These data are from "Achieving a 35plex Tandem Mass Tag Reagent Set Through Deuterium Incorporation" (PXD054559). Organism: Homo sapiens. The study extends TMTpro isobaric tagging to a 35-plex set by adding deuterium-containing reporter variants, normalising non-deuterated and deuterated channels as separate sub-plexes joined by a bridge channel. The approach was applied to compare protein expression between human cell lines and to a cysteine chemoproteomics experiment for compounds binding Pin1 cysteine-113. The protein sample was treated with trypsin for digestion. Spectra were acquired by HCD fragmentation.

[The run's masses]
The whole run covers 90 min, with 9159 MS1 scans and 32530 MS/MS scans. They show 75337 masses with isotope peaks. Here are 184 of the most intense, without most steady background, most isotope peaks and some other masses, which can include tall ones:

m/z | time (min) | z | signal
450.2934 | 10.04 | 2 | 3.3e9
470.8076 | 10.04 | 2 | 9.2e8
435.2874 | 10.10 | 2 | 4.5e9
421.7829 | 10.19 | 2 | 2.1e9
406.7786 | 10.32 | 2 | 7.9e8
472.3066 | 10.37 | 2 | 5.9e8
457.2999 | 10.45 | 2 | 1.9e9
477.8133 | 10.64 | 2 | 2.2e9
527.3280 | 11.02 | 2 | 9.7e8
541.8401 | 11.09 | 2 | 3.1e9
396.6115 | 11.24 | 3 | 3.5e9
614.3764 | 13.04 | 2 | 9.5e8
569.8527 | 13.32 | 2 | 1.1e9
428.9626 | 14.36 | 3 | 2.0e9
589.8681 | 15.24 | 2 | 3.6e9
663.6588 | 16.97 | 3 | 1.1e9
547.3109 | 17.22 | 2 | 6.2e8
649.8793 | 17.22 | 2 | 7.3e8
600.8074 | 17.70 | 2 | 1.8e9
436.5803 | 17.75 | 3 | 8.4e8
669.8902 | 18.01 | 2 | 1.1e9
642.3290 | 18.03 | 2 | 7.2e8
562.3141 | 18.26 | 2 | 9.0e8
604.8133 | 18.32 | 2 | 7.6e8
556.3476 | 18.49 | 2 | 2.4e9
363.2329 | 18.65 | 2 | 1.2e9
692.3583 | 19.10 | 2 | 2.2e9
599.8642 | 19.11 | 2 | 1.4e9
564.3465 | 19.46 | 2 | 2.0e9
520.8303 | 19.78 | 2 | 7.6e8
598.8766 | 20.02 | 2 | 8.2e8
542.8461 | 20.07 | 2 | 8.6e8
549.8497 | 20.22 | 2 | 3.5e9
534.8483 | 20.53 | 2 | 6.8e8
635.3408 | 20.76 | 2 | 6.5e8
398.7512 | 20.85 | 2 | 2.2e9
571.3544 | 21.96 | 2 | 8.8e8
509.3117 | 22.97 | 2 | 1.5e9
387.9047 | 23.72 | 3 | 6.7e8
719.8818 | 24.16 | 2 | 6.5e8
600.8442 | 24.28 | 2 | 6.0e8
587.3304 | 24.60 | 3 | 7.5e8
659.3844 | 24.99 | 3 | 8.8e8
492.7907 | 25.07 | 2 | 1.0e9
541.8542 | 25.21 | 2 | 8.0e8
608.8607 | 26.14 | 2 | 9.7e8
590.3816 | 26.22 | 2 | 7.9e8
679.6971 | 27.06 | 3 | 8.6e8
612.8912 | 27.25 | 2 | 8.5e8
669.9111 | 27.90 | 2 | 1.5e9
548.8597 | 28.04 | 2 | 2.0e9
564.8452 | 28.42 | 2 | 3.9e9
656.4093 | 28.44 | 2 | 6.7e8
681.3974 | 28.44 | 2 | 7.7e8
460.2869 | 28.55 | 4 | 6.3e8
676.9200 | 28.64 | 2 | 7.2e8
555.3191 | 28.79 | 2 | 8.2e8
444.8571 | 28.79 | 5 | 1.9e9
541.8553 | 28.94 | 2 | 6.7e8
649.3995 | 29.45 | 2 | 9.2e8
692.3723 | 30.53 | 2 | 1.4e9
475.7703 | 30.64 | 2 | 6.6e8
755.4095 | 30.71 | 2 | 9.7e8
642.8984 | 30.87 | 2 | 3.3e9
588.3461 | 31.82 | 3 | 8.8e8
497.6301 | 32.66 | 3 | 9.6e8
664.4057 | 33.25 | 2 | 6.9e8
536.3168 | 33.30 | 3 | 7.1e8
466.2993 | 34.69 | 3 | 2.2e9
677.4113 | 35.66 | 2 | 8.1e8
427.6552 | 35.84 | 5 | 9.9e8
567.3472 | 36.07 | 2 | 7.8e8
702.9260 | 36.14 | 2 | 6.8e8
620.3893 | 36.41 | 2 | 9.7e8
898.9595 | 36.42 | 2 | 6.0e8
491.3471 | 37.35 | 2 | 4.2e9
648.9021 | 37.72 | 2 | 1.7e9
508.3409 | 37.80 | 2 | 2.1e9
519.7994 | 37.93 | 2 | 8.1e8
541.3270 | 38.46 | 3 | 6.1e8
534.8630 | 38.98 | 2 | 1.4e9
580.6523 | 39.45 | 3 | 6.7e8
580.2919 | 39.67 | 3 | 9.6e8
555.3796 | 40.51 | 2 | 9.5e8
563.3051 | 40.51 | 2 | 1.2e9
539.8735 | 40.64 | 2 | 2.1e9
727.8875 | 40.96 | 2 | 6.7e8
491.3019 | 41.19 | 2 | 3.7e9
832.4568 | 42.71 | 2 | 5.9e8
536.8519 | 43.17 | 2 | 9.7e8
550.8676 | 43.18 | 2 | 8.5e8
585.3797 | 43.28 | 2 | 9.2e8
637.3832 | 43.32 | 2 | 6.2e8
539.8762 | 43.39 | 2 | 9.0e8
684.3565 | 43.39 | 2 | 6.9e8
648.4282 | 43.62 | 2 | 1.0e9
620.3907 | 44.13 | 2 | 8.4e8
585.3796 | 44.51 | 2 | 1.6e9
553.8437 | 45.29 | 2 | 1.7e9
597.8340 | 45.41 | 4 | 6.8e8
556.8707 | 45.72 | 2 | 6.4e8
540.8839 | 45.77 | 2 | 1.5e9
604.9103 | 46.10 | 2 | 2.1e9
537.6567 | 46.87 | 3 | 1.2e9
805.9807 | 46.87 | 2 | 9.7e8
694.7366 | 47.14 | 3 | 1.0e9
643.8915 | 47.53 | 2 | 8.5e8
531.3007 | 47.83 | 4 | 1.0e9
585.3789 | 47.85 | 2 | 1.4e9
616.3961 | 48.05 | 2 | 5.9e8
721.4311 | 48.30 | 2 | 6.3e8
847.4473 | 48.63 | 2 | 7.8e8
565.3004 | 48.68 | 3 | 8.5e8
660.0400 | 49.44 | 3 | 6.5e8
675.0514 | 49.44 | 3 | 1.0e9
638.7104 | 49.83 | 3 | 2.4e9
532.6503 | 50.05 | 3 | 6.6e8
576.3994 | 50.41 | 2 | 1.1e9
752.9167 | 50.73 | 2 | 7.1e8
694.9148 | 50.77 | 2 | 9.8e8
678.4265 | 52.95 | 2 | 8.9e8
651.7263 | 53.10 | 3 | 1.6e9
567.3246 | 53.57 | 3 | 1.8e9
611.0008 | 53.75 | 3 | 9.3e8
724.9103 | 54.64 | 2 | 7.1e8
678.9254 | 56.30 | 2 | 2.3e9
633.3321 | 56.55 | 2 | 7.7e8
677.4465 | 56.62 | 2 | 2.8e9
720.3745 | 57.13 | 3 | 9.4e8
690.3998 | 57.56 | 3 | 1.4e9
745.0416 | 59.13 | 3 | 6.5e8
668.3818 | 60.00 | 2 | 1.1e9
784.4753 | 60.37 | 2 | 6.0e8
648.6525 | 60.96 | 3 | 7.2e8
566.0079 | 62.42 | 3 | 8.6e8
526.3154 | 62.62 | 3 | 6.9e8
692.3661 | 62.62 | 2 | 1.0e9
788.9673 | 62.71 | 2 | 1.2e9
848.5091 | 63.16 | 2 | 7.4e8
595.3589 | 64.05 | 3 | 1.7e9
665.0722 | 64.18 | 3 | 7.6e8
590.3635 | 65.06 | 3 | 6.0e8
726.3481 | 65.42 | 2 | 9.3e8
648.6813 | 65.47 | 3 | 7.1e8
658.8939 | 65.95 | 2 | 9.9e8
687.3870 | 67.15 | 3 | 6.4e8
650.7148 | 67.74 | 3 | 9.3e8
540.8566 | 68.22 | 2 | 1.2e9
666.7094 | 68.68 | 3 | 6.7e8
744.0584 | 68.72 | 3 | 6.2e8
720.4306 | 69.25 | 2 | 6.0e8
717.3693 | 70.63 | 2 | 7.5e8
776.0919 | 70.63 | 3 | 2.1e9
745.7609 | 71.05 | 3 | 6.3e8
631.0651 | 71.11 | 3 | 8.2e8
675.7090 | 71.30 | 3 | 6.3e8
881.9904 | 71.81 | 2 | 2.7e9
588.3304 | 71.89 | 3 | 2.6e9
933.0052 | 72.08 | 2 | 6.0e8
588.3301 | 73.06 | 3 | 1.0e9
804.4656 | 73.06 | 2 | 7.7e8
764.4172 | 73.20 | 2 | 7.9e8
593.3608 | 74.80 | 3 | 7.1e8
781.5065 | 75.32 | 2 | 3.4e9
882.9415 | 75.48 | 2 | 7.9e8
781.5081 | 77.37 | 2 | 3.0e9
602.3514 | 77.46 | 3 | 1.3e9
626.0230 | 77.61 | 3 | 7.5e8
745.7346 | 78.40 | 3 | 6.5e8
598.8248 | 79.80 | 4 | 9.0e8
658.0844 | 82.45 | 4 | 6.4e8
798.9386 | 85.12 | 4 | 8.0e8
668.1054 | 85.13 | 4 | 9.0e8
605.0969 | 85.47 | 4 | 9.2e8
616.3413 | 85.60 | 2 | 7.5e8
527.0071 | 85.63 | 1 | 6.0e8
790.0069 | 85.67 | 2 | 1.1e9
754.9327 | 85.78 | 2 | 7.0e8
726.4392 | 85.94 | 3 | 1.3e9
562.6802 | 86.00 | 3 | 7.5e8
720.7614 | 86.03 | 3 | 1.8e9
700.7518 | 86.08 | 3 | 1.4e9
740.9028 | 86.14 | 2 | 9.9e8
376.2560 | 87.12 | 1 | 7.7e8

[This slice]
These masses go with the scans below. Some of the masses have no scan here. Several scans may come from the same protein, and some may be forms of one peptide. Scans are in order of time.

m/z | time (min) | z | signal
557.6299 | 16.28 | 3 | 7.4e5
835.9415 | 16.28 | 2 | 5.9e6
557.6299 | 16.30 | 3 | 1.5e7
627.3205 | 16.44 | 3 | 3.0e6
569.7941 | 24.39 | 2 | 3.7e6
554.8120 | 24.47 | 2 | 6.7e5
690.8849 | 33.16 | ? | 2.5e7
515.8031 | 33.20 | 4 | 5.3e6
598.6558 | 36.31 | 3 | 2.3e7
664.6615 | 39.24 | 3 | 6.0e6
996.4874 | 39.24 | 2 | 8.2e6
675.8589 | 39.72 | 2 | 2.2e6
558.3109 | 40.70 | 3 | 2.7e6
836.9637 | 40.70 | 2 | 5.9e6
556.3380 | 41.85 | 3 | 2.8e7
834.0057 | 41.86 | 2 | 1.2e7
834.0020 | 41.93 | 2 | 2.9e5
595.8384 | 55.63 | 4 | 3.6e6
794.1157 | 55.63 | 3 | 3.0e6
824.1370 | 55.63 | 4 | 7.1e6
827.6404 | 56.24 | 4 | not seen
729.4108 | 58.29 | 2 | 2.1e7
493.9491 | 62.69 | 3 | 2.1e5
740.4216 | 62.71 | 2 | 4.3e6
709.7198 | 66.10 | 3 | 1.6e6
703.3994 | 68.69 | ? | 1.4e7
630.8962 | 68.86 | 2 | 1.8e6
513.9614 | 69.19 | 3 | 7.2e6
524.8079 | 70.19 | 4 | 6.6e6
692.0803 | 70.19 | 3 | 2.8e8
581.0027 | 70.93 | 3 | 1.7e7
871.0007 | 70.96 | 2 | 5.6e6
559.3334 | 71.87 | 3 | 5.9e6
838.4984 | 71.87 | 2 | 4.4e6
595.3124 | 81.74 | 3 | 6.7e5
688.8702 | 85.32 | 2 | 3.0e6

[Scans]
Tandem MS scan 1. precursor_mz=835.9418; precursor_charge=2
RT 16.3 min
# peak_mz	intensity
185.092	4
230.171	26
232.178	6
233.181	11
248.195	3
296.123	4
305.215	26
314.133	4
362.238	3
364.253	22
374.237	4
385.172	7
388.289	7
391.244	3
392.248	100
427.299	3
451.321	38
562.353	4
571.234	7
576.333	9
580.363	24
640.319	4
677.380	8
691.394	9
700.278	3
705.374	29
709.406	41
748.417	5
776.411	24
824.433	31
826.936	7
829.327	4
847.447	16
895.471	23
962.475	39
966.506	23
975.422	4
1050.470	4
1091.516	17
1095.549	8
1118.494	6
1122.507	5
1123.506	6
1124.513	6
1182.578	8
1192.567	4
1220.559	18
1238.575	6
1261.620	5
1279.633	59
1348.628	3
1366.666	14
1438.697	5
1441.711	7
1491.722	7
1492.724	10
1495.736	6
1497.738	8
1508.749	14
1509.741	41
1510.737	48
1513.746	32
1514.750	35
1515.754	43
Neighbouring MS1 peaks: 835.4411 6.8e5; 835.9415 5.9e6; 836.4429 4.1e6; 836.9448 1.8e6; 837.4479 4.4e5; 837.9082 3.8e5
Possible peptides:
1. (+304.21)-SPSEAADEEK(+304.21) (99%)
Source protein: a variant or close relative of Ran-binding protein 3 (RANBP3, Q9H6Z4)
Ion assignments: 185.092 is internal-PS, 296.123 is internal-PSE-H2O, 305.215 is tag ion, 314.133 is internal-PSE, 364.253 is a1+, 385.172 is internal-PSEA, 392.248 is b1+, 451.321 is y1+, 562.353 is y2-H2O+, 571.234 is internal-PSEAAD, 576.333 is b3+, 580.363 is y2+, 640.319 is y9++, 677.380 is a4+, 691.394 is y3-H2O+, 705.374 is b4+, 709.406 is y3+, 748.417 is a5+, 776.411 is b5+, 824.433 is y4+, 826.936 is precursor-H2O++, 847.447 is b6+, 895.471 is y5+, 962.475 is b7+, 966.506 is y6+, 1091.516 is b8+, 1095.549 is y7+, 1182.578 is y8+, 1192.567 is a9+, 1220.559 is b9+, 1261.620 is y9-H2O+, 1279.633 is y9+

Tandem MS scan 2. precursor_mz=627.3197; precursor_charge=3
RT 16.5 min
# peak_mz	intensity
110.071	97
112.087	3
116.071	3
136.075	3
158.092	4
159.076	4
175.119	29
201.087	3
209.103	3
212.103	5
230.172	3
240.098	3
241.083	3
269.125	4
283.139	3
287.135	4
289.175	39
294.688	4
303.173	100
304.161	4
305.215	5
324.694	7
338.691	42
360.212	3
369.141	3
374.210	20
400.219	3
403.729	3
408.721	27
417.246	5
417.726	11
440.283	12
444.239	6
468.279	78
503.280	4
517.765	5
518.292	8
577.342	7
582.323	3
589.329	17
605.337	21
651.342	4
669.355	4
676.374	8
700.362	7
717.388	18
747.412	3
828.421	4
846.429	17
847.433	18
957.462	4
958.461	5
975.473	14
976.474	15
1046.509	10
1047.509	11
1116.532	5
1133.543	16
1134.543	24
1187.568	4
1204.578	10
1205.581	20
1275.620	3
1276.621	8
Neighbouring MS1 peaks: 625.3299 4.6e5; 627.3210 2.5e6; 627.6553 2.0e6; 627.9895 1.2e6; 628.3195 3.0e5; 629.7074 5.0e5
Possible peptides:
1. (+304.21)-YHAASAEEQATIER (99%)
Source protein: Small ribosomal subunit protein uS7m (MRPS7, Q9Y2R9)
Ion assignments: 110.071 is immonium H, 112.087 is immonium R-NH3, 136.075 is immonium Y, 158.092 is y1-NH3+, 159.076 is internal-AS, 175.119 is y1+, 201.087 is internal-AE, 209.103 is internal-HA, 287.135 is y2-NH3+, 303.173 is b2++, 304.161 is y2+, 305.215 is tag ion, 338.691 is b3++, 374.210 is b4++, 400.219 is y3-NH3+, 408.721 is b5-H2O++, 417.246 is y3+, 417.726 is b5++, 440.283 is a1+, 444.239 is b6-H2O++, 468.279 is b1+, 517.765 is b7++, 518.292 is y4+, 577.342 is a2+, 589.329 is y5+, 605.337 is b2+, 676.374 is b3+, 700.362 is y6-NH3+, 717.388 is y6+, 747.412 is b4+, 828.421 is y7-H2O+, 846.429 is y7+, 847.433 is y7+ 13C, 957.462 is y8-H2O+, 975.473 is y8+, 976.474 is y8+ 13C, 1046.509 is y9+, 1047.509 is y9+ 13C, 1133.543 is y10+, 1204.578 is y11+, 1275.620 is y12+

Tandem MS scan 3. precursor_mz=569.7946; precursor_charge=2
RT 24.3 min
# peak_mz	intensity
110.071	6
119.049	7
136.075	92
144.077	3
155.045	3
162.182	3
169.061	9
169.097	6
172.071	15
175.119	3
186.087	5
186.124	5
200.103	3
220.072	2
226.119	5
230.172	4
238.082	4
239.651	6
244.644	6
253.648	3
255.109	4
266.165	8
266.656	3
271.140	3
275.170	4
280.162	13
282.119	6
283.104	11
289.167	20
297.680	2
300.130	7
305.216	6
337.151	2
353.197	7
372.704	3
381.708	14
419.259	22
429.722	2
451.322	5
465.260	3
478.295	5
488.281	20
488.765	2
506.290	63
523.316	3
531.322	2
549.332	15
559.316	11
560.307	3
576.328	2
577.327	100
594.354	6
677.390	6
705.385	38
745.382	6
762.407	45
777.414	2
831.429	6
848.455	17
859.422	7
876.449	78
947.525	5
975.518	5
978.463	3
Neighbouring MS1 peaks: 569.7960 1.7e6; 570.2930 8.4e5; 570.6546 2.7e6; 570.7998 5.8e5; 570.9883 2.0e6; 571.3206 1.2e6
Possible peptides: no confident match

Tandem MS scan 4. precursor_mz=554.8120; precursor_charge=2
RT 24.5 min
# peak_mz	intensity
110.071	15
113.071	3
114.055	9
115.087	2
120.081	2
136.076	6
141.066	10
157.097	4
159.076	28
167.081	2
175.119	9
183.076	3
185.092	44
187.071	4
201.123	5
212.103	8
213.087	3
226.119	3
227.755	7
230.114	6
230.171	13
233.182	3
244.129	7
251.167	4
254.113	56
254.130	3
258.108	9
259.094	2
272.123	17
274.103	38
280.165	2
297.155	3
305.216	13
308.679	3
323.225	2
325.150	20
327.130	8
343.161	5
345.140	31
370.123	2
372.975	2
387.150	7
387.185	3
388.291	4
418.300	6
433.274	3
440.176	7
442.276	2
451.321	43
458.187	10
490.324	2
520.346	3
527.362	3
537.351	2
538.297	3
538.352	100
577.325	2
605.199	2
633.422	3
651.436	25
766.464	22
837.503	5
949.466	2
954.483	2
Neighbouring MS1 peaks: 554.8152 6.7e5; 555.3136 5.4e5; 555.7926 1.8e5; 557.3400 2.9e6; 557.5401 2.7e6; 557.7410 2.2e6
Possible peptides:
1. (+42.01)-AASADLSK(+304.21) (99%)
Source protein: Kelch repeat and BTB domain-containing protein 8 (KBTBD8, Q8NFY9)
Ion assignments: 114.055 is b1+, 141.066 is internal-AS-H2O, 157.097 is a2+, 159.076 is internal-AS, 167.081 is b2-H2O+, 185.092 is b2+, 187.071 is internal-AD, 201.123 is internal-LS, 212.103 is internal-ASA-H2O, 230.114 is internal-ASA, 244.129 is a3+, 254.113 is b3-H2O+, 272.123 is b3+, 274.103 is internal-SAD, 305.216 is tag ion, 325.150 is b4-H2O+, 343.161 is b4+, 345.140 is internal-ASAD, 387.185 is internal-SADL, 440.176 is b5-H2O+, 451.321 is y1+, 458.187 is b5+, 520.346 is y2-H2O+, 538.352 is y2+, 633.422 is y3-H2O+, 651.436 is y3+, 766.464 is y4+, 837.503 is y5+

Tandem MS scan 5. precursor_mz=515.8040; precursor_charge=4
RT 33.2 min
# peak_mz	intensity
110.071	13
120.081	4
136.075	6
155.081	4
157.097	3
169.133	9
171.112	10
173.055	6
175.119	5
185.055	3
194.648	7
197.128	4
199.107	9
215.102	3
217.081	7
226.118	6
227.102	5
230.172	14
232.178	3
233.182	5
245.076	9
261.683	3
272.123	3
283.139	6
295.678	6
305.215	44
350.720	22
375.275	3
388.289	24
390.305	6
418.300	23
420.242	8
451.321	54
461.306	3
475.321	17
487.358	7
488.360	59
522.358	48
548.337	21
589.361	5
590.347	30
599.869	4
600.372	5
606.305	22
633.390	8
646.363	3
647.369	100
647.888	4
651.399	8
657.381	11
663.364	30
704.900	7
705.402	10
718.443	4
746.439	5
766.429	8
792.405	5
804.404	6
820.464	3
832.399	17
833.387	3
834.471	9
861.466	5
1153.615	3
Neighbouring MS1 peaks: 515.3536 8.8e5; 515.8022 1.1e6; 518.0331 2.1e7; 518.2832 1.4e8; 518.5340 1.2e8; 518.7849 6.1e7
Possible peptides:
1. (+304.21)-LGDGVDK(+304.21)DEAK(+304.21) at M+1 (99%)
Source protein: Cytochrome c oxidase assembly factor 7 (COA7, Q96BR5)
Ion assignments: 157.097 is internal-GV, 173.055 is internal-GD, 215.102 is internal-VD, 217.081 is internal-DE-CO, 245.076 is internal-DE, 261.683 is y2++, 272.123 is internal-DGV, 305.215 is tag ion, 390.305 is a1+, 418.300 is b1+, 451.321 is y1+, 475.321 is b2+, 522.358 is y2+, 548.337 is internal-DK(+304.21), 590.347 is b3+, 599.869 is y5++, 600.372 is y5++ 13C, 633.390 is y3-H2O+, 647.369 is b4+, 651.399 is y3+, 657.381 is y6++, 663.364 is internal-DK(+304.21)D, 704.900 is b8++, 705.402 is b8++ 13C, 718.443 is a5+, 746.439 is b5+, 766.429 is y4+, 792.405 is internal-DK(+304.21)DE, 861.466 is b6+

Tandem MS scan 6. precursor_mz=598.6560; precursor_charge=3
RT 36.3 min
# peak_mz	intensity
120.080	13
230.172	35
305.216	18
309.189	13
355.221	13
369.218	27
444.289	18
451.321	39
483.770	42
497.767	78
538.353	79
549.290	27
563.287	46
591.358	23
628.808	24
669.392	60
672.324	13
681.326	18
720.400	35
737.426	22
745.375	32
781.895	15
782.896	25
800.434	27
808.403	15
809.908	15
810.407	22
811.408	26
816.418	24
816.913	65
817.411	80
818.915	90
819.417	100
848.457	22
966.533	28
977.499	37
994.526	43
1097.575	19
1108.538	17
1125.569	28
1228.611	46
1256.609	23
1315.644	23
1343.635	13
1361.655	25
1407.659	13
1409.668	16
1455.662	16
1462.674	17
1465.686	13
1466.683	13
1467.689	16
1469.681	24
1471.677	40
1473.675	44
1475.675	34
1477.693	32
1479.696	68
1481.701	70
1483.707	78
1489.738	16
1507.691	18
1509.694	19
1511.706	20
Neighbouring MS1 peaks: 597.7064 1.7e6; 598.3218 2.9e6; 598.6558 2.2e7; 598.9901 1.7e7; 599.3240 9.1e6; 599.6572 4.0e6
Possible peptides:
1. (+304.21)-RFEQEMMSK(+304.21) (99%)
Source protein: STE20-like serine/threonine-protein kinase (SLK, Q9H2G2)
Ion assignments: 120.080 is immonium F, 305.216 is tag ion, 369.218 is b3++, 451.321 is y1+, 497.767 is b5++, 538.353 is y2+, 563.287 is b6++, 591.358 is b2-NH3+, 628.808 is b7++, 669.392 is y3+, 672.324 is b8++, 720.400 is b3-NH3+, 737.426 is b3+, 800.434 is y4+, 848.457 is b4-NH3+, 966.533 is a5+, 977.499 is b5-NH3+, 994.526 is b5+, 1097.575 is a6+, 1108.538 is b6-NH3+, 1125.569 is b6+, 1228.611 is a7+, 1256.609 is b7+, 1315.644 is y8-H2O+, 1343.635 is b8+

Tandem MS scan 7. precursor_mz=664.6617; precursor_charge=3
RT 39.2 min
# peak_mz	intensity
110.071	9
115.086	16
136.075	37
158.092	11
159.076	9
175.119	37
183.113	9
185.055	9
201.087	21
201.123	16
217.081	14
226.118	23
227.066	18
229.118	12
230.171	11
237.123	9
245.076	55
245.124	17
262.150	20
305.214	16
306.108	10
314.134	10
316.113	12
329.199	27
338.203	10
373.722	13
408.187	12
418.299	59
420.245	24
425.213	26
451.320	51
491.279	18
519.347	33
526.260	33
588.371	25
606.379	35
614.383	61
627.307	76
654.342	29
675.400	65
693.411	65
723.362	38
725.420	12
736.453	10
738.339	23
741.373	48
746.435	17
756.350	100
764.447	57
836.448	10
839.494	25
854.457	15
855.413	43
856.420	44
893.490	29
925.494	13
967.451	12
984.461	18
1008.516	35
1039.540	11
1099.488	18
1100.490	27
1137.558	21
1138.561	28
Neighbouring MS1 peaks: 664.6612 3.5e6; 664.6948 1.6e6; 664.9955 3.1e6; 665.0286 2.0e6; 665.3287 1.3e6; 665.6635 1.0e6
Possible peptides:
1. (+304.21)-LTSSAEDEVETTYSR (99%)
Source protein: Probable helicase with zinc finger domain (HELZ, P42694)
Ion assignments: 136.075 is immonium Y, 158.092 is y1-NH3+, 159.076 is internal-SA, 175.119 is y1+, 201.087 is internal-AE, 201.123 is internal-EV-CO, 217.081 is internal-ED-CO, 227.066 is internal-ED-H2O, 229.118 is internal-EV, 245.076 is internal-ED, 245.124 is y2-NH3+, 262.150 is y2+, 305.214 is tag ion, 316.113 is internal-AED, 408.187 is y3-NH3+, 418.299 is b1+, 425.213 is y3+, 519.347 is b2+, 526.260 is y4+, 588.371 is b3-H2O+, 606.379 is b3+, 627.307 is y5+, 675.400 is b4-H2O+, 693.411 is b4+, 736.453 is a5+, 738.339 is y6-H2O+, 746.435 is b5-H2O+, 756.350 is y6+, 764.447 is b5+, 855.413 is y7+, 856.420 is y7+ 13C, 893.490 is b6+, 984.461 is y8+, 1008.516 is b7+, 1099.488 is y9+, 1137.558 is b8+, 1138.561 is b8+ 13C
Probably mixed in: (+304.21)-DAYSLANNPQYK(+304.21) [z=3] - 451.320 is y1+, 491.279 is b2+, 614.383 is y2+, 654.342 is b3+, 741.373 is b4+, 839.494 is y4+, 854.457 is b5+, 925.494 is b6+, 1039.540 is b7+

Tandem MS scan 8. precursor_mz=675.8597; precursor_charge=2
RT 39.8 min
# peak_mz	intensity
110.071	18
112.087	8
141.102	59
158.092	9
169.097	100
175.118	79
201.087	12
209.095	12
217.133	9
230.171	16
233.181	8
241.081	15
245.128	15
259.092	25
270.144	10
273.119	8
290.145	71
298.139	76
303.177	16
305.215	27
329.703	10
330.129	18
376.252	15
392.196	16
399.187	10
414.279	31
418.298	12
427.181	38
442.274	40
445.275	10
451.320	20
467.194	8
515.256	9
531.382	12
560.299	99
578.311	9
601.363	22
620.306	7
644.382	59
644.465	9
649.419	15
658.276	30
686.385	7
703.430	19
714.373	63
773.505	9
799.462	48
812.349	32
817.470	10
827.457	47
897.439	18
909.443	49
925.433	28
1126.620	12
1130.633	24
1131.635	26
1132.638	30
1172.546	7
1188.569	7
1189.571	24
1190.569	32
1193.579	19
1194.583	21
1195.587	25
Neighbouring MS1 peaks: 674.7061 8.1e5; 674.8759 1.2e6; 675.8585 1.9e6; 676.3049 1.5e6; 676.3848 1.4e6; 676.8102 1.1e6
Possible peptides:
1. (+304.21)-HPFFLDDR (95%)
Source protein: Acid ceramidase (ASAH1, Q13510)
Ion assignments: 110.071 is immonium H, 112.087 is immonium R-NH3, 158.092 is y1-NH3+, 175.118 is y1+, 273.119 is y2-NH3+, 290.145 is y2+, 305.215 is tag ion, 414.279 is a1+, 442.274 is b1+, 909.443 is y7+

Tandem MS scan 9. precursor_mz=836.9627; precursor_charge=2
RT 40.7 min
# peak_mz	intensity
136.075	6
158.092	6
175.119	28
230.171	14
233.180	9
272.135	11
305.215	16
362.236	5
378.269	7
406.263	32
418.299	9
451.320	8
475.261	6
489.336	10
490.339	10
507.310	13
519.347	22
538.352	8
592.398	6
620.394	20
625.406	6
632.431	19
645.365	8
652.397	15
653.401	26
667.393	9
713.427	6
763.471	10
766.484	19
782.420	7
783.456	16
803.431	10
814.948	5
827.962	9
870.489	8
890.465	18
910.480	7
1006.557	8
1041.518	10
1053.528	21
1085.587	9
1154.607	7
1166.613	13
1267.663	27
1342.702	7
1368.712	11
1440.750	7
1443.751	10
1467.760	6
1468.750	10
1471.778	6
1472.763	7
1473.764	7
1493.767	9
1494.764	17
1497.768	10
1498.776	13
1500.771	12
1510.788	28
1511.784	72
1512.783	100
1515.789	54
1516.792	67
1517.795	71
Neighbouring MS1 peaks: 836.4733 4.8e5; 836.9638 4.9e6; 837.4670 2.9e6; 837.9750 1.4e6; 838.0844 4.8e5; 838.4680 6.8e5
Possible peptides:
1. (+304.21)-TTLYSGTGLSVNR (99%)
Source protein: Phosphatase and actin regulator 2 (PHACTR2, O75167)
Ion assignments: 136.075 is immonium Y, 158.092 is y1-NH3+, 175.119 is y1+, 272.135 is y2-NH3+, 305.215 is tag ion, 378.269 is a1+, 406.263 is b1+, 475.261 is y4+, 507.310 is b2+, 592.398 is a3+, 620.394 is b3+, 645.365 is y6+, 783.456 is b4+, 803.431 is y8+, 827.962 is precursor-H2O++, 870.489 is b5+, 890.465 is y9+, 1053.528 is y10+, 1085.587 is b8+, 1166.613 is y11+, 1267.663 is y12+

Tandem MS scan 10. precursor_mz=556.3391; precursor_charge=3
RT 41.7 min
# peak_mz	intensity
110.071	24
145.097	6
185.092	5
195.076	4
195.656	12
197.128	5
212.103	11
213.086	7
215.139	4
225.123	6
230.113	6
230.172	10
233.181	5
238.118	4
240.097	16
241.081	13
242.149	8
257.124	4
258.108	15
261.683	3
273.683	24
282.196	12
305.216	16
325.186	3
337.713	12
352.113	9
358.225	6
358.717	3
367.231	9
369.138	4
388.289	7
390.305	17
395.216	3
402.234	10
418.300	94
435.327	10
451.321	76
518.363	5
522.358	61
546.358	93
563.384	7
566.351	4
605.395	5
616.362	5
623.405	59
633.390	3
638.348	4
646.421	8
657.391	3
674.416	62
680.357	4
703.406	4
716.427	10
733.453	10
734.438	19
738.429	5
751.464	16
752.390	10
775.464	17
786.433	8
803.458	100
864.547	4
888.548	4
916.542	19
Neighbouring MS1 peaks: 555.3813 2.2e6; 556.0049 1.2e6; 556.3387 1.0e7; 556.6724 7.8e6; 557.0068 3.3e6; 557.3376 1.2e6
Possible peptides:
1. (+304.21)-IQQELQTAK(+304.21) (99%)
Source protein: Charged multivesicular body protein 4a (CHMP4A, Q9BY43)
Ion assignments: 212.103 is internal-QT-H2O, 230.113 is internal-QT, 240.097 is internal-QE-H2O, 242.149 is internal-LQ, 257.124 is internal-QQ, 258.108 is internal-QE, 261.683 is y2++, 305.216 is tag ion, 367.231 is y4-H2O++, 390.305 is a1+, 418.300 is b1+, 451.321 is y1+, 518.363 is a2+, 522.358 is y2+, 546.358 is b2+, 605.395 is y3-H2O+, 623.405 is y3+, 646.421 is a3+, 657.391 is b3-NH3+, 674.416 is b3+, 733.453 is y4-H2O+, 734.438 is y4-NH3+, 751.464 is y4+, 775.464 is a4+, 786.433 is b4-NH3+, 803.458 is b4+, 864.547 is y5+, 888.548 is a5+, 916.542 is b5+

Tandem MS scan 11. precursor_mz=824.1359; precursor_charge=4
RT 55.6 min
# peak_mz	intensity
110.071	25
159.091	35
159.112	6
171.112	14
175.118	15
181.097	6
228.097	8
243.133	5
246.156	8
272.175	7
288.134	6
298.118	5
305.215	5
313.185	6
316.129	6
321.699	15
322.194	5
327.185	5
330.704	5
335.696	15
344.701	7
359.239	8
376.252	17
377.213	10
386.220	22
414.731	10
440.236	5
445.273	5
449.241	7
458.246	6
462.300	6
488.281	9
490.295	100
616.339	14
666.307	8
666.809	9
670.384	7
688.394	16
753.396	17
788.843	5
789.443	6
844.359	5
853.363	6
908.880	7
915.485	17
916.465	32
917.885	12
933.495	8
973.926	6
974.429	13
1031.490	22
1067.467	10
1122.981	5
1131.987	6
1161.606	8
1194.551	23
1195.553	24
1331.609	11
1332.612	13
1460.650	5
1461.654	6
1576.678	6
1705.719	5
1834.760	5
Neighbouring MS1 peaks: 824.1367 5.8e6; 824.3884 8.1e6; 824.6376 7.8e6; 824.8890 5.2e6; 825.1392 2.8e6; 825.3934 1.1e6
Possible peptides:
1. (+304.21)-ANPTTGSVEWLEEDEHYDYHQEIAR (99%)
Source protein: Protein arginine N-methyltransferase 7 (PRMT7, Q9NVM4)
Ion assignments: 110.071 is immonium H, 159.091 is immonium W, 175.118 is y1+, 243.133 is internal-LE, 246.156 is y2+, 288.134 is internal-EW-CO, 298.118 is internal-EW-H2O, 305.215 is tag ion, 316.129 is internal-EW, 359.239 is y3+, 376.252 is b1+, 462.300 is a2+, 488.281 is y4+, 490.295 is b2+, 616.339 is y5+, 666.307 is y10++, 666.809 is y10++ 13C, 670.384 is b4-H2O+, 688.394 is b4+, 753.396 is y6+, 789.443 is b5+, 844.359 is y13-NH3++, 908.880 is y14-NH3++, 915.485 is b7-H2O+, 916.465 is y7+, 933.495 is b7+, 973.926 is y15++, 974.429 is y15++ 13C, 1031.490 is y8+, 1122.981 is y17-NH3++, 1161.606 is b9+, 1194.551 is y9+, 1195.553 is y9+ 13C, 1331.609 is y10+, 1332.612 is y10+ 13C, 1460.650 is y11+, 1461.654 is y11+ 13C

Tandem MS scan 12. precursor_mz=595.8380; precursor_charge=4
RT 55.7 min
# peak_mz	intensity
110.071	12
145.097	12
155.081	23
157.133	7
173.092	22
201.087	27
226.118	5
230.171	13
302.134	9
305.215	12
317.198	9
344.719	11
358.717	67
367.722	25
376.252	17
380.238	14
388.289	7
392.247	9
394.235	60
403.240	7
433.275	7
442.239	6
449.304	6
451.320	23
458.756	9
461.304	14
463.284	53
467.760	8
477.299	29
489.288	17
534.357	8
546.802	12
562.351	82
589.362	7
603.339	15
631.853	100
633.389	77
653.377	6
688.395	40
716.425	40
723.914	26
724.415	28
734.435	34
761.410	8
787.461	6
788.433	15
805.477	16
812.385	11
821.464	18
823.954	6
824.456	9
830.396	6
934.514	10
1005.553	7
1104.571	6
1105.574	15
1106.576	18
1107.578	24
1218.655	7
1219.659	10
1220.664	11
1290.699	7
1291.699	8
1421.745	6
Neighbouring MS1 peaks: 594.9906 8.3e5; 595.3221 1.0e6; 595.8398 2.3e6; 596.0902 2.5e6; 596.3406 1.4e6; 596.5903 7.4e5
Possible peptides:
1. (+304.21)-SAVATAEALGLDRPASDK(+304.21) (99%)
Source protein: BCL-6 corepressor (BCOR, Q6W2J9)
Ion assignments: 145.097 is internal-AT-CO, 155.081 is internal-AT-H2O, 173.092 is internal-AT, 201.087 is internal-AE, 302.134 is internal-TAE, 305.215 is tag ion, 392.247 is b1+, 442.239 is internal-GLDR, 451.320 is y1+, 463.284 is b2+, 489.288 is y6++, 534.357 is a3+, 546.802 is y7++, 562.351 is b3+, 603.339 is y8++, 631.853 is y9++, 633.389 is b4+, 653.377 is y3+, 688.395 is y10++, 716.425 is b5-H2O+, 723.914 is y11++, 724.415 is y4+, 734.435 is b5+, 787.461 is b6-H2O+, 788.433 is y12++, 805.477 is b6+, 821.464 is y5+, 823.954 is y13++, 824.456 is y13++ 13C, 934.514 is b7+, 1005.553 is b8+

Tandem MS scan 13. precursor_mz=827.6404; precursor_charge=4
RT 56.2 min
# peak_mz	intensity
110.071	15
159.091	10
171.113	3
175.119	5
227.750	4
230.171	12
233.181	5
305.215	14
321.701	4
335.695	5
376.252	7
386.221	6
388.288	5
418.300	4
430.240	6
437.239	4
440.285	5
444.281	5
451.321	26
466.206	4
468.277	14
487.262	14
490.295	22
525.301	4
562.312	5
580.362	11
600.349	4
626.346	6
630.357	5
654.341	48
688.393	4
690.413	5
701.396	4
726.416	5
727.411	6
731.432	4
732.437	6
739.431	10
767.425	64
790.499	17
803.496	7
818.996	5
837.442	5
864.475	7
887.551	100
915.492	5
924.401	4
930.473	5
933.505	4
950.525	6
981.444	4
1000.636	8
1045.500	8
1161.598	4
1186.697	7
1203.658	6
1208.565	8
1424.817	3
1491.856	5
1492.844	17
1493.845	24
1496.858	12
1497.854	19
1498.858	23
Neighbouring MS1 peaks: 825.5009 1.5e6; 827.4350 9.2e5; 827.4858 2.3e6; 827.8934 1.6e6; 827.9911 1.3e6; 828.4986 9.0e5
Possible peptides:
1. (+304.21)-ANPTTGSVEWLEEDEHYDYHQE(+14.02)IAR (30%)
Source protein: Protein arginine N-methyltransferase 7 (PRMT7, Q9NVM4), if the peptide is right
Ion assignments: 110.071 is immonium H, 159.091 is immonium W, 175.119 is y1+, 305.215 is tag ion, 376.252 is b1+, 490.295 is b2+, 630.357 is y5+, 688.393 is b4+, 767.425 is y6+, 915.492 is b7-H2O+, 924.401 is y14++, 930.473 is y7+, 933.505 is b7+, 1045.500 is y8+, 1161.598 is b9+, 1208.565 is y9+

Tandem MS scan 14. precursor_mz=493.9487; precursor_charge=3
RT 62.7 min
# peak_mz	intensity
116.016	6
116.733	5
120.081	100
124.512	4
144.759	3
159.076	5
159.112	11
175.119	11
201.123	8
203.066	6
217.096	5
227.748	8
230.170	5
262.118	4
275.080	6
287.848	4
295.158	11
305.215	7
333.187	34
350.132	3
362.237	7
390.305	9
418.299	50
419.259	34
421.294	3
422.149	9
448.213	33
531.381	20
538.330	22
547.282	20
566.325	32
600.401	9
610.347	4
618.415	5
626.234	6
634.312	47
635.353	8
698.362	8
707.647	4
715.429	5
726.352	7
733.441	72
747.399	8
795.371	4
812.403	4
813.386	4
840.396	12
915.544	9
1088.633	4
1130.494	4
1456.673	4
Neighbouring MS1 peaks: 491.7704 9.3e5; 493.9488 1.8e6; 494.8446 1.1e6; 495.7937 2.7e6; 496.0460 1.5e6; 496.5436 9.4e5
Possible peptides:
1. (+304.21)-LLSDLSVDSAR (99%)
Source protein: Coiled-coil domain-containing protein 14 (CCDC14, Q49A88)
Ion assignments: 159.076 is internal-SA, 175.119 is y1+, 201.123 is internal-LS, 203.066 is internal-SD, 305.215 is tag ion, 333.187 is y3+, 390.305 is a1+, 418.299 is b1+, 448.213 is y4+, 531.381 is b2+, 547.282 is y5+, 600.401 is b3-H2O+, 618.415 is b3+, 634.312 is y6+, 715.429 is b4-H2O+, 733.441 is b4+, 747.399 is y7+, 915.544 is b6-H2O+

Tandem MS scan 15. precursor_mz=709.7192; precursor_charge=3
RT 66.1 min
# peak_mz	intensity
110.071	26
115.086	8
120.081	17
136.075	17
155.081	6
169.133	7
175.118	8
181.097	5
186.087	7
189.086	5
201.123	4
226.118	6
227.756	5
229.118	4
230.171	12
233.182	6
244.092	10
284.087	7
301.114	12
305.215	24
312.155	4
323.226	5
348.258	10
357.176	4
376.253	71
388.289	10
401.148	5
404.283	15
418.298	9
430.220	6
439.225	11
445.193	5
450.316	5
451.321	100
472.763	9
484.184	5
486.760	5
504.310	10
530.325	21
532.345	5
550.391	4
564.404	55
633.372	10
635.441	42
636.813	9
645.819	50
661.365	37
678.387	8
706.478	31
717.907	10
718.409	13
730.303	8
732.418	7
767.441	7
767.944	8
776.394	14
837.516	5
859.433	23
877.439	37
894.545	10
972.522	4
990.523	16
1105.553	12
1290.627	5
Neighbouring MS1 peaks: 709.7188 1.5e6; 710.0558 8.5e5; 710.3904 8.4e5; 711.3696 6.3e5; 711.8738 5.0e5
Possible peptides:
1. (+304.21)-APGMN(+0.98)TIDQGMAALK(+304.21) (99%)
Source protein: YTH domain-containing family protein 2 (YTHDF2, Q9Y5A9)
Ion assignments: 155.081 is internal-PG, 186.087 is internal-QG, 201.123 is internal-ID-CO, 229.118 is internal-ID, 244.092 is internal-DQ, 301.114 is internal-DQG, 305.215 is tag ion, 348.258 is a1+, 357.176 is internal-IDQ, 376.253 is b1+, 401.148 is internal-PGMN(+0.98), 445.193 is internal-N(+0.98)TID, 451.321 is y1+, 530.325 is b3+, 564.404 is y2+, 633.372 is a4+, 635.441 is y3+, 661.365 is b4+, 706.478 is y4+, 776.394 is b5+, 837.516 is y5+, 859.433 is b6-H2O+, 877.439 is b6+, 894.545 is y6+, 972.522 is b7-H2O+, 990.523 is b7+, 1105.553 is b8+, 1290.627 is b10+

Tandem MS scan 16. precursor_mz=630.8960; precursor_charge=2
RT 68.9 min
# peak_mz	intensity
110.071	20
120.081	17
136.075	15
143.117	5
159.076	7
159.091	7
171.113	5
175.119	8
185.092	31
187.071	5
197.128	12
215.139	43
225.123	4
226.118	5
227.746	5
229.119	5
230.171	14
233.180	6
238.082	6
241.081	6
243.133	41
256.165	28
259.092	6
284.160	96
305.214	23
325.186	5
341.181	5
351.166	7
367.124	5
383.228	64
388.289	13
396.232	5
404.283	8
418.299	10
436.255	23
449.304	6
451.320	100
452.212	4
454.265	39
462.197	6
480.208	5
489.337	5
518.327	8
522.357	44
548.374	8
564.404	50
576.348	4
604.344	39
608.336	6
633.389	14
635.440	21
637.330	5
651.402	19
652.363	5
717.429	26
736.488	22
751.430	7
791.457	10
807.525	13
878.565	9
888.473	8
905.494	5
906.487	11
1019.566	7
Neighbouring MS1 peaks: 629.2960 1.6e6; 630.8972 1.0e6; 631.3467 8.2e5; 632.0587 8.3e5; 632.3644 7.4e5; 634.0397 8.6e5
Possible peptides:
1. (+42.01)-AAVVAATALK(+304.21) (99%)
Source protein: Isoform 2 of Probable thioesterase PNKD (PNKD, Q8N490-2) (or a close relative)
Ion assignments: 143.117 is internal-AV-CO, 171.113 is internal-AV, 185.092 is b2+, 256.165 is a3+, 284.160 is b3+, 305.214 is tag ion, 383.228 is b4+, 436.255 is b5-H2O+, 451.320 is y1+, 454.265 is b5+, 564.404 is y2+, 608.336 is b7-H2O+, 635.440 is y3+, 736.488 is y4+, 807.525 is y5+, 878.565 is y6+

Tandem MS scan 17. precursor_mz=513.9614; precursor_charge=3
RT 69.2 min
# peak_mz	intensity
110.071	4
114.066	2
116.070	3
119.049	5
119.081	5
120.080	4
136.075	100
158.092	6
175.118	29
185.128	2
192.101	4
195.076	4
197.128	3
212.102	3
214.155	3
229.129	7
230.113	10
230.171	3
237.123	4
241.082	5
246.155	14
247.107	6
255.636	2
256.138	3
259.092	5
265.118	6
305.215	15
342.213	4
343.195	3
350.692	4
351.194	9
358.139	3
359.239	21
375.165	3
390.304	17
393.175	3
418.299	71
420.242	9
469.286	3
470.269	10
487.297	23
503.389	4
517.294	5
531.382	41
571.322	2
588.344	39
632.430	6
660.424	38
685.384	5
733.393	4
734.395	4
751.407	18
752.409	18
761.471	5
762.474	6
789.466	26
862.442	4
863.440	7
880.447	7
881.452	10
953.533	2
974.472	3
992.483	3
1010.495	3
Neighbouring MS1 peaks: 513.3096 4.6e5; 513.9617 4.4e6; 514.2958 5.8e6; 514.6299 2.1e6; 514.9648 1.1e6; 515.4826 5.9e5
Possible peptides:
1. (+304.21)-LLEEYTQLAR (99%)
Source protein: Deaminated glutathione amidase (NIT1, Q86X76)
Ion assignments: 136.075 is immonium Y, 158.092 is y1-NH3+, 175.118 is y1+, 185.128 is internal-LA, 212.102 is internal-TQ-H2O, 229.129 is y2-NH3+, 230.113 is internal-TQ, 237.123 is internal-YT-CO, 241.082 is internal-EE-H2O, 246.155 is y2+, 247.107 is internal-YT-H2O, 259.092 is internal-EE, 265.118 is internal-YT, 305.215 is tag ion, 342.213 is y3-NH3+, 343.195 is internal-TQL, 359.239 is y3+, 375.165 is internal-YTQ-H2O, 390.304 is a1+, 393.175 is internal-YTQ, 418.299 is b1+, 469.286 is y4-H2O+, 470.269 is y4-NH3+, 487.297 is y4+, 503.389 is a2+, 531.382 is b2+, 571.322 is y5-NH3+, 588.344 is y5+, 632.430 is a3+, 660.424 is b3+, 733.393 is y6-H2O+, 751.407 is y6+, 761.471 is a4+, 789.466 is b4+, 862.442 is y7-H2O+, 880.447 is y7+

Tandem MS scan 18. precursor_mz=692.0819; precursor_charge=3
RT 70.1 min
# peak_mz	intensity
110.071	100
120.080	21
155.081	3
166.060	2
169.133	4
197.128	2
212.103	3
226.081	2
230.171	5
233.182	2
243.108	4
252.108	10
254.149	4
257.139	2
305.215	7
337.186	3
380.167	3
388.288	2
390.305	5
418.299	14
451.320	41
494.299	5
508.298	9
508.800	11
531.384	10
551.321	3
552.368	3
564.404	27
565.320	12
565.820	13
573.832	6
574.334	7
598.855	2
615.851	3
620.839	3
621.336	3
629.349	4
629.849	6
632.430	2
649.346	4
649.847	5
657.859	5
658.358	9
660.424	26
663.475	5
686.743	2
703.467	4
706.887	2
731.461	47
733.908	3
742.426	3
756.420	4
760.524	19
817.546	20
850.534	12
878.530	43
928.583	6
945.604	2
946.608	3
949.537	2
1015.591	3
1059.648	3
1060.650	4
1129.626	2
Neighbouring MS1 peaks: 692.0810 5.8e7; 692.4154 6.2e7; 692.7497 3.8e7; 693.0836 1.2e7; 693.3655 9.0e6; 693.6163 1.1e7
Possible peptides:
1. (+304.21)-LLEAFHNQGPVIK(+304.21) (99%)
Source protein: Small ribosomal subunit protein uS7m (MRPS7, Q9Y2R9)
Ion assignments: 110.071 is immonium H, 120.080 is immonium F, 155.081 is internal-GP, 169.133 is internal-PV-CO, 197.128 is internal-PV, 243.108 is internal-NQ, 252.108 is internal-HN, 254.149 is internal-GPV, 305.215 is tag ion, 380.167 is internal-HNQ, 390.305 is a1+, 418.299 is b1+, 451.320 is y1+, 508.298 is b6++, 508.800 is b6++ 13C, 531.384 is b2+, 564.404 is y2+, 565.320 is b7++, 565.820 is b7++ 13C, 598.855 is y8++, 620.839 is b8-NH3++, 621.336 is b8-NH3++ 13C, 629.349 is b8++, 632.430 is a3+, 649.346 is b9-NH3++, 649.847 is b9-NH3++ 13C, 657.859 is b9++, 660.424 is b3+, 663.475 is y3+, 703.467 is a4+, 731.461 is b4+, 760.524 is y4+, 817.546 is y5+, 850.534 is a5+, 878.530 is b5+, 928.583 is y6-NH3+, 945.604 is y6+, 1015.591 is b6+, 1059.648 is y7+, 1060.650 is y7+ 13C, 1129.626 is b7+

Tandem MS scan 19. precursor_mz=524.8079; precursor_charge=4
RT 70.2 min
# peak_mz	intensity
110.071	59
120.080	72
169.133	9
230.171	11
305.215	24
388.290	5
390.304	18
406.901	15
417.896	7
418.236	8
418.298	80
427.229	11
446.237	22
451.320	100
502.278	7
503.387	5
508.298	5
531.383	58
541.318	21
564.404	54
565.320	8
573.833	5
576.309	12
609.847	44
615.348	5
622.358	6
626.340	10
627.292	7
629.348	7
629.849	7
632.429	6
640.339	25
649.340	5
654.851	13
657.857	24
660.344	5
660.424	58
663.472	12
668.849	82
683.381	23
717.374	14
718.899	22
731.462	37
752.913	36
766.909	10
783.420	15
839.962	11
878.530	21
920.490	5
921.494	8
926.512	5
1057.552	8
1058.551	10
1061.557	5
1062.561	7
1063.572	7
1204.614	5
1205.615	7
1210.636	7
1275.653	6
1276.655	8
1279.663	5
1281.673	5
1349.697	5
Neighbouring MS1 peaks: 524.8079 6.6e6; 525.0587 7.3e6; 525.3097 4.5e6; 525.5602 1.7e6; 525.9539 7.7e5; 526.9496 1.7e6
Possible peptides: none found

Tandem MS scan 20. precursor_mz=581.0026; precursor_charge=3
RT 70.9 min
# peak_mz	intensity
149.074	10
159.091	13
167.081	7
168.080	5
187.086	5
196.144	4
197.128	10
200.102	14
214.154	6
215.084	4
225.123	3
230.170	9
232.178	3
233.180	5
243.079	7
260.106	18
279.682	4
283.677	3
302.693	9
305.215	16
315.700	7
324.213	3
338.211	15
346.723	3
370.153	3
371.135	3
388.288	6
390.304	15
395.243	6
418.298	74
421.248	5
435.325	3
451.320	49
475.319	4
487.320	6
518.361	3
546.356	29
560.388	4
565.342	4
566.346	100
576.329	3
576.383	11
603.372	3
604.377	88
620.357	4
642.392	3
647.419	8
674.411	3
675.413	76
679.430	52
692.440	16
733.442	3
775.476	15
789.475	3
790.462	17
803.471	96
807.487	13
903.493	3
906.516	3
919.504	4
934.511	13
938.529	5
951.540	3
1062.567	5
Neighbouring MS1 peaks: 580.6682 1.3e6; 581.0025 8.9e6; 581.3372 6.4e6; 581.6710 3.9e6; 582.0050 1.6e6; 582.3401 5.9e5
Possible peptides:
1. (+304.21)-LWAQMQIDK(+304.21) (99%)
Source protein: Ran-binding protein 3 (RANBP3, Q9H6Z4)
Ion assignments: 159.091 is immonium W, 200.102 is internal-AQ, 260.106 is internal-QM, 283.677 is y2++, 305.215 is tag ion, 390.304 is a1+, 395.243 is y4-H2O++, 418.298 is b1+, 451.320 is y1+, 566.346 is y2+, 576.383 is a2+, 604.377 is b2+, 647.419 is a3+, 675.413 is b3+, 679.430 is y3+, 775.476 is a4+, 789.475 is y4-H2O+, 790.462 is y4-NH3+, 803.471 is b4+, 807.487 is y4+, 906.516 is a5+, 934.511 is b5+, 938.529 is y5+, 1062.567 is b6+

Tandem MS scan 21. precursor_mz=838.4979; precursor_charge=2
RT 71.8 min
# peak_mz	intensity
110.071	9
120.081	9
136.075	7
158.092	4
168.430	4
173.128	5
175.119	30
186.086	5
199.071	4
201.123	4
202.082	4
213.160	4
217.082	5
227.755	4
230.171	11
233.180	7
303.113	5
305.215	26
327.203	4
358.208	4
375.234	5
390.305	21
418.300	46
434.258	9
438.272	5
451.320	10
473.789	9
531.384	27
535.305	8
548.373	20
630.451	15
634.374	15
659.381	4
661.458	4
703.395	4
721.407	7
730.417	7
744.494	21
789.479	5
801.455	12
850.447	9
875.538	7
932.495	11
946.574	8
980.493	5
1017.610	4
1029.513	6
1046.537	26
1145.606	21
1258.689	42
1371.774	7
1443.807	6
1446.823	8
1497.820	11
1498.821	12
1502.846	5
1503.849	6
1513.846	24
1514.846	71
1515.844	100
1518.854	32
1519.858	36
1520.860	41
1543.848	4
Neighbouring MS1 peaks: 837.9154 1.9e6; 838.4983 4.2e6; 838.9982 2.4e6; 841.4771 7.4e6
Possible peptides:
1. (+304.21)-ILVNMAAGQVSIR (99%)
Source protein: 3-oxoacyl-[acyl-carrier-protein] synthase, mitochondrial (OXSM, Q9NWU1)
Ion assignments: 158.092 is y1-NH3+, 175.119 is y1+, 305.215 is tag ion, 327.203 is internal-LVN, 358.208 is y3-NH3+, 375.234 is y3+, 390.305 is a1+, 418.300 is b1+, 531.384 is b2+, 630.451 is b3+, 659.381 is y6+, 730.417 is y7+, 744.494 is b4+, 801.455 is y8+, 875.538 is b5+, 932.495 is y9+, 946.574 is b6+, 1017.610 is b7+, 1029.513 is y10-NH3+, 1046.537 is y10+, 1145.606 is y11+, 1258.689 is y12+, 1371.774 is b11-NH3+

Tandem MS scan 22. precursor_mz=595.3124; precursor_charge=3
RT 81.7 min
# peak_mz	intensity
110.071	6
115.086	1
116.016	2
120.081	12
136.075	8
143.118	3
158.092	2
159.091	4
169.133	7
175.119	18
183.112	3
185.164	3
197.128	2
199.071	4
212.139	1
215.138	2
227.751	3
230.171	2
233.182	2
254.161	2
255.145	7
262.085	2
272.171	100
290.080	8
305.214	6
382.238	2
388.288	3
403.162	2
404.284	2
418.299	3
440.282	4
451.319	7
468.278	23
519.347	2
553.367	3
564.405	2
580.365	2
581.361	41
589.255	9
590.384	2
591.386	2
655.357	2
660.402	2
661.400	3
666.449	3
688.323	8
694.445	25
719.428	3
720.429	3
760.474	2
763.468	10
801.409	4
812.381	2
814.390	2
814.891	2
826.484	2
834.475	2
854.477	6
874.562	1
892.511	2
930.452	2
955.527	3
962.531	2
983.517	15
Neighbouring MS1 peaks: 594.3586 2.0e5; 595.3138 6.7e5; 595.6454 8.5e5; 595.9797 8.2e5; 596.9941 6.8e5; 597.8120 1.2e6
Possible peptides:
1. (+304.21)-YLLC(+57.02)ELVSDDPR (99%)
Source protein: Ribonuclease P/MRP protein subunit POP5 (POP5, Q969H6)
Ion assignments: 136.075 is immonium Y, 158.092 is y1-NH3+, 175.119 is y1+, 254.161 is y2-H2O+, 255.145 is y2-NH3+, 262.085 is internal-C(+57.02)E-CO, 272.171 is y2+, 290.080 is internal-C(+57.02)E, 305.214 is tag ion, 403.162 is internal-LC(+57.02)E, 440.282 is a1+, 468.278 is b1+, 553.367 is a2+, 581.361 is b2+, 589.255 is y5+, 666.449 is a3+, 688.323 is y6+, 694.445 is b3+, 801.409 is y7+, 826.484 is a4+, 854.477 is b4+, 930.452 is y8+, 955.527 is a5+, 983.517 is b5+

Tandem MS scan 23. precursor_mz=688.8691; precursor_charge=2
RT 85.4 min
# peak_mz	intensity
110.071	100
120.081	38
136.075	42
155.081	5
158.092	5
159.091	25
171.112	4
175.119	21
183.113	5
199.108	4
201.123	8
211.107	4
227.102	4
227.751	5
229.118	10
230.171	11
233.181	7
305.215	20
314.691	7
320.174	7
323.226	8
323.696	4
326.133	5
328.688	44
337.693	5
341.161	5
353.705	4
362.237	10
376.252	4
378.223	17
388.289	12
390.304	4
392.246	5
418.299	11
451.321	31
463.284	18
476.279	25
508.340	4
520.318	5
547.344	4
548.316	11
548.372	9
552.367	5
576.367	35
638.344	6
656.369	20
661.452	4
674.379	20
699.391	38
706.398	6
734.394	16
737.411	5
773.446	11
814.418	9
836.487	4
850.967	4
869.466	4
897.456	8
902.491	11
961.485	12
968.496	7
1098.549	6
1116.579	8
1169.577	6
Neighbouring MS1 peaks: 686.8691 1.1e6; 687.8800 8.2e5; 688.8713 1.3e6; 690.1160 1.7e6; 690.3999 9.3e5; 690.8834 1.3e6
Possible peptides: none found

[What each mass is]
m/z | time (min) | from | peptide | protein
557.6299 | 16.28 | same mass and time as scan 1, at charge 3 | (+304.21)-SPSEAADEEK(+304.21) | a variant or close relative of RANBP3
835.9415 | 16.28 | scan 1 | (+304.21)-SPSEAADEEK(+304.21) | a variant or close relative of RANBP3
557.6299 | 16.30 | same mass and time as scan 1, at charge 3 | (+304.21)-SPSEAADEEK(+304.21) | a variant or close relative of RANBP3
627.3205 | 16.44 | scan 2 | (+304.21)-YHAASAEEQATIER | MRPS7
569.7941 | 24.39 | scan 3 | not assigned | -
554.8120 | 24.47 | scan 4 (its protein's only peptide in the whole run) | (+42.01)-AASADLSK(+304.21) | KBTBD8 (rests on one peptide)
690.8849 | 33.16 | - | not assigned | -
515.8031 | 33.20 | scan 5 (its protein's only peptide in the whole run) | (+304.21)-LGDGVDK(+304.21)DEAK(+304.21) at M+1 | COA7 (rests on one peptide)
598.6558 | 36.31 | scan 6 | (+304.21)-RFEQEMMSK(+304.21) | SLK
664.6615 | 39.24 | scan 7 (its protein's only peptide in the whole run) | (+304.21)-LTSSAEDEVETTYSR | HELZ (rests on one peptide)
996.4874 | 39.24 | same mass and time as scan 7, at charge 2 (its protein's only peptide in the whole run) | (+304.21)-LTSSAEDEVETTYSR | HELZ (rests on one peptide)
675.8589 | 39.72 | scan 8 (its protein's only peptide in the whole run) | (+304.21)-HPFFLDDR | ASAH1 (rests on one peptide)
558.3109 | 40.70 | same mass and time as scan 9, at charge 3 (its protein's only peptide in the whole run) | (+304.21)-TTLYSGTGLSVNR | PHACTR2 (rests on one peptide)
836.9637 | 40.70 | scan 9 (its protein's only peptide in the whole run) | (+304.21)-TTLYSGTGLSVNR | PHACTR2 (rests on one peptide)
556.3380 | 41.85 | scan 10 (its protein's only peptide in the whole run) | (+304.21)-IQQELQTAK(+304.21) | CHMP4A (rests on one peptide)
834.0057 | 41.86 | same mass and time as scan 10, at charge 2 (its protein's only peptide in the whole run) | (+304.21)-IQQELQTAK(+304.21) | CHMP4A (rests on one peptide)
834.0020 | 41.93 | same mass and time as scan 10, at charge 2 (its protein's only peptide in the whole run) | (+304.21)-IQQELQTAK(+304.21) | CHMP4A (rests on one peptide)
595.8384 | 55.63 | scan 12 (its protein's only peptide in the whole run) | (+304.21)-SAVATAEALGLDRPASDK(+304.21) | BCOR (rests on one peptide)
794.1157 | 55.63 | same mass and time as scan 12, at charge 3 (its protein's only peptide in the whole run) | (+304.21)-SAVATAEALGLDRPASDK(+304.21) | BCOR (rests on one peptide)
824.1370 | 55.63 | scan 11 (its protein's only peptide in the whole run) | (+304.21)-ANPTTGSVEWLEEDEHYDYHQEIAR | PRMT7 (rests on one peptide)
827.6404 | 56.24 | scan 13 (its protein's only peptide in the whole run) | (+304.21)-ANPTTGSVEWLEEDEHYDYHQE(+14.02)IAR (only a guess) | PRMT7, if the peptide is right (rests on one peptide)
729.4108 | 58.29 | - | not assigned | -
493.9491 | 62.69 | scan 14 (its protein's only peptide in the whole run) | (+304.21)-LLSDLSVDSAR | CCDC14 (rests on one peptide)
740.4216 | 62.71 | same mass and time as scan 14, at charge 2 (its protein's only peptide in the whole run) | (+304.21)-LLSDLSVDSAR | CCDC14 (rests on one peptide)
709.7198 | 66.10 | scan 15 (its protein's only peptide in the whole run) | (+304.21)-APGMN(+0.98)TIDQGMAALK(+304.21) | YTHDF2 (rests on one peptide)
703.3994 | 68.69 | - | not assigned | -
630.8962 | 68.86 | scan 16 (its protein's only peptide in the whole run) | (+42.01)-AAVVAATALK(+304.21) | PNKD (or a close relative) (rests on one peptide)
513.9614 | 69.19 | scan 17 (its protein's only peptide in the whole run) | (+304.21)-LLEEYTQLAR | NIT1 (rests on one peptide)
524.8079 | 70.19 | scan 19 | not assigned | -
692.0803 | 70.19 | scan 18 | (+304.21)-LLEAFHNQGPVIK(+304.21) | MRPS7
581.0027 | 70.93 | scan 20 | (+304.21)-LWAQMQIDK(+304.21) | RANBP3
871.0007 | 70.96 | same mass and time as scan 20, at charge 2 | (+304.21)-LWAQMQIDK(+304.21) | RANBP3
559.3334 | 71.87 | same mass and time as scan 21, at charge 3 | (+304.21)-ILVNMAAGQVSIR | OXSM
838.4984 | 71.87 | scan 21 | (+304.21)-ILVNMAAGQVSIR | OXSM
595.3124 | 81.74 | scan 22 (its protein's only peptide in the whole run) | (+304.21)-YLLC(+57.02)ELVSDDPR | POP5 (rests on one peptide)
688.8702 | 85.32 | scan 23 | not assigned | -

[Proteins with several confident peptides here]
- Scans 1 and 20: 2 peptides of Ran-binding protein 3 (RANBP3, Q9H6Z4) or of its close relatives.
- Scans 2 and 18: 2 peptides of Small ribosomal subunit protein uS7m (MRPS7, Q9Y2R9). These scans cover residues 126-139 and 209-221 of its 242 residues.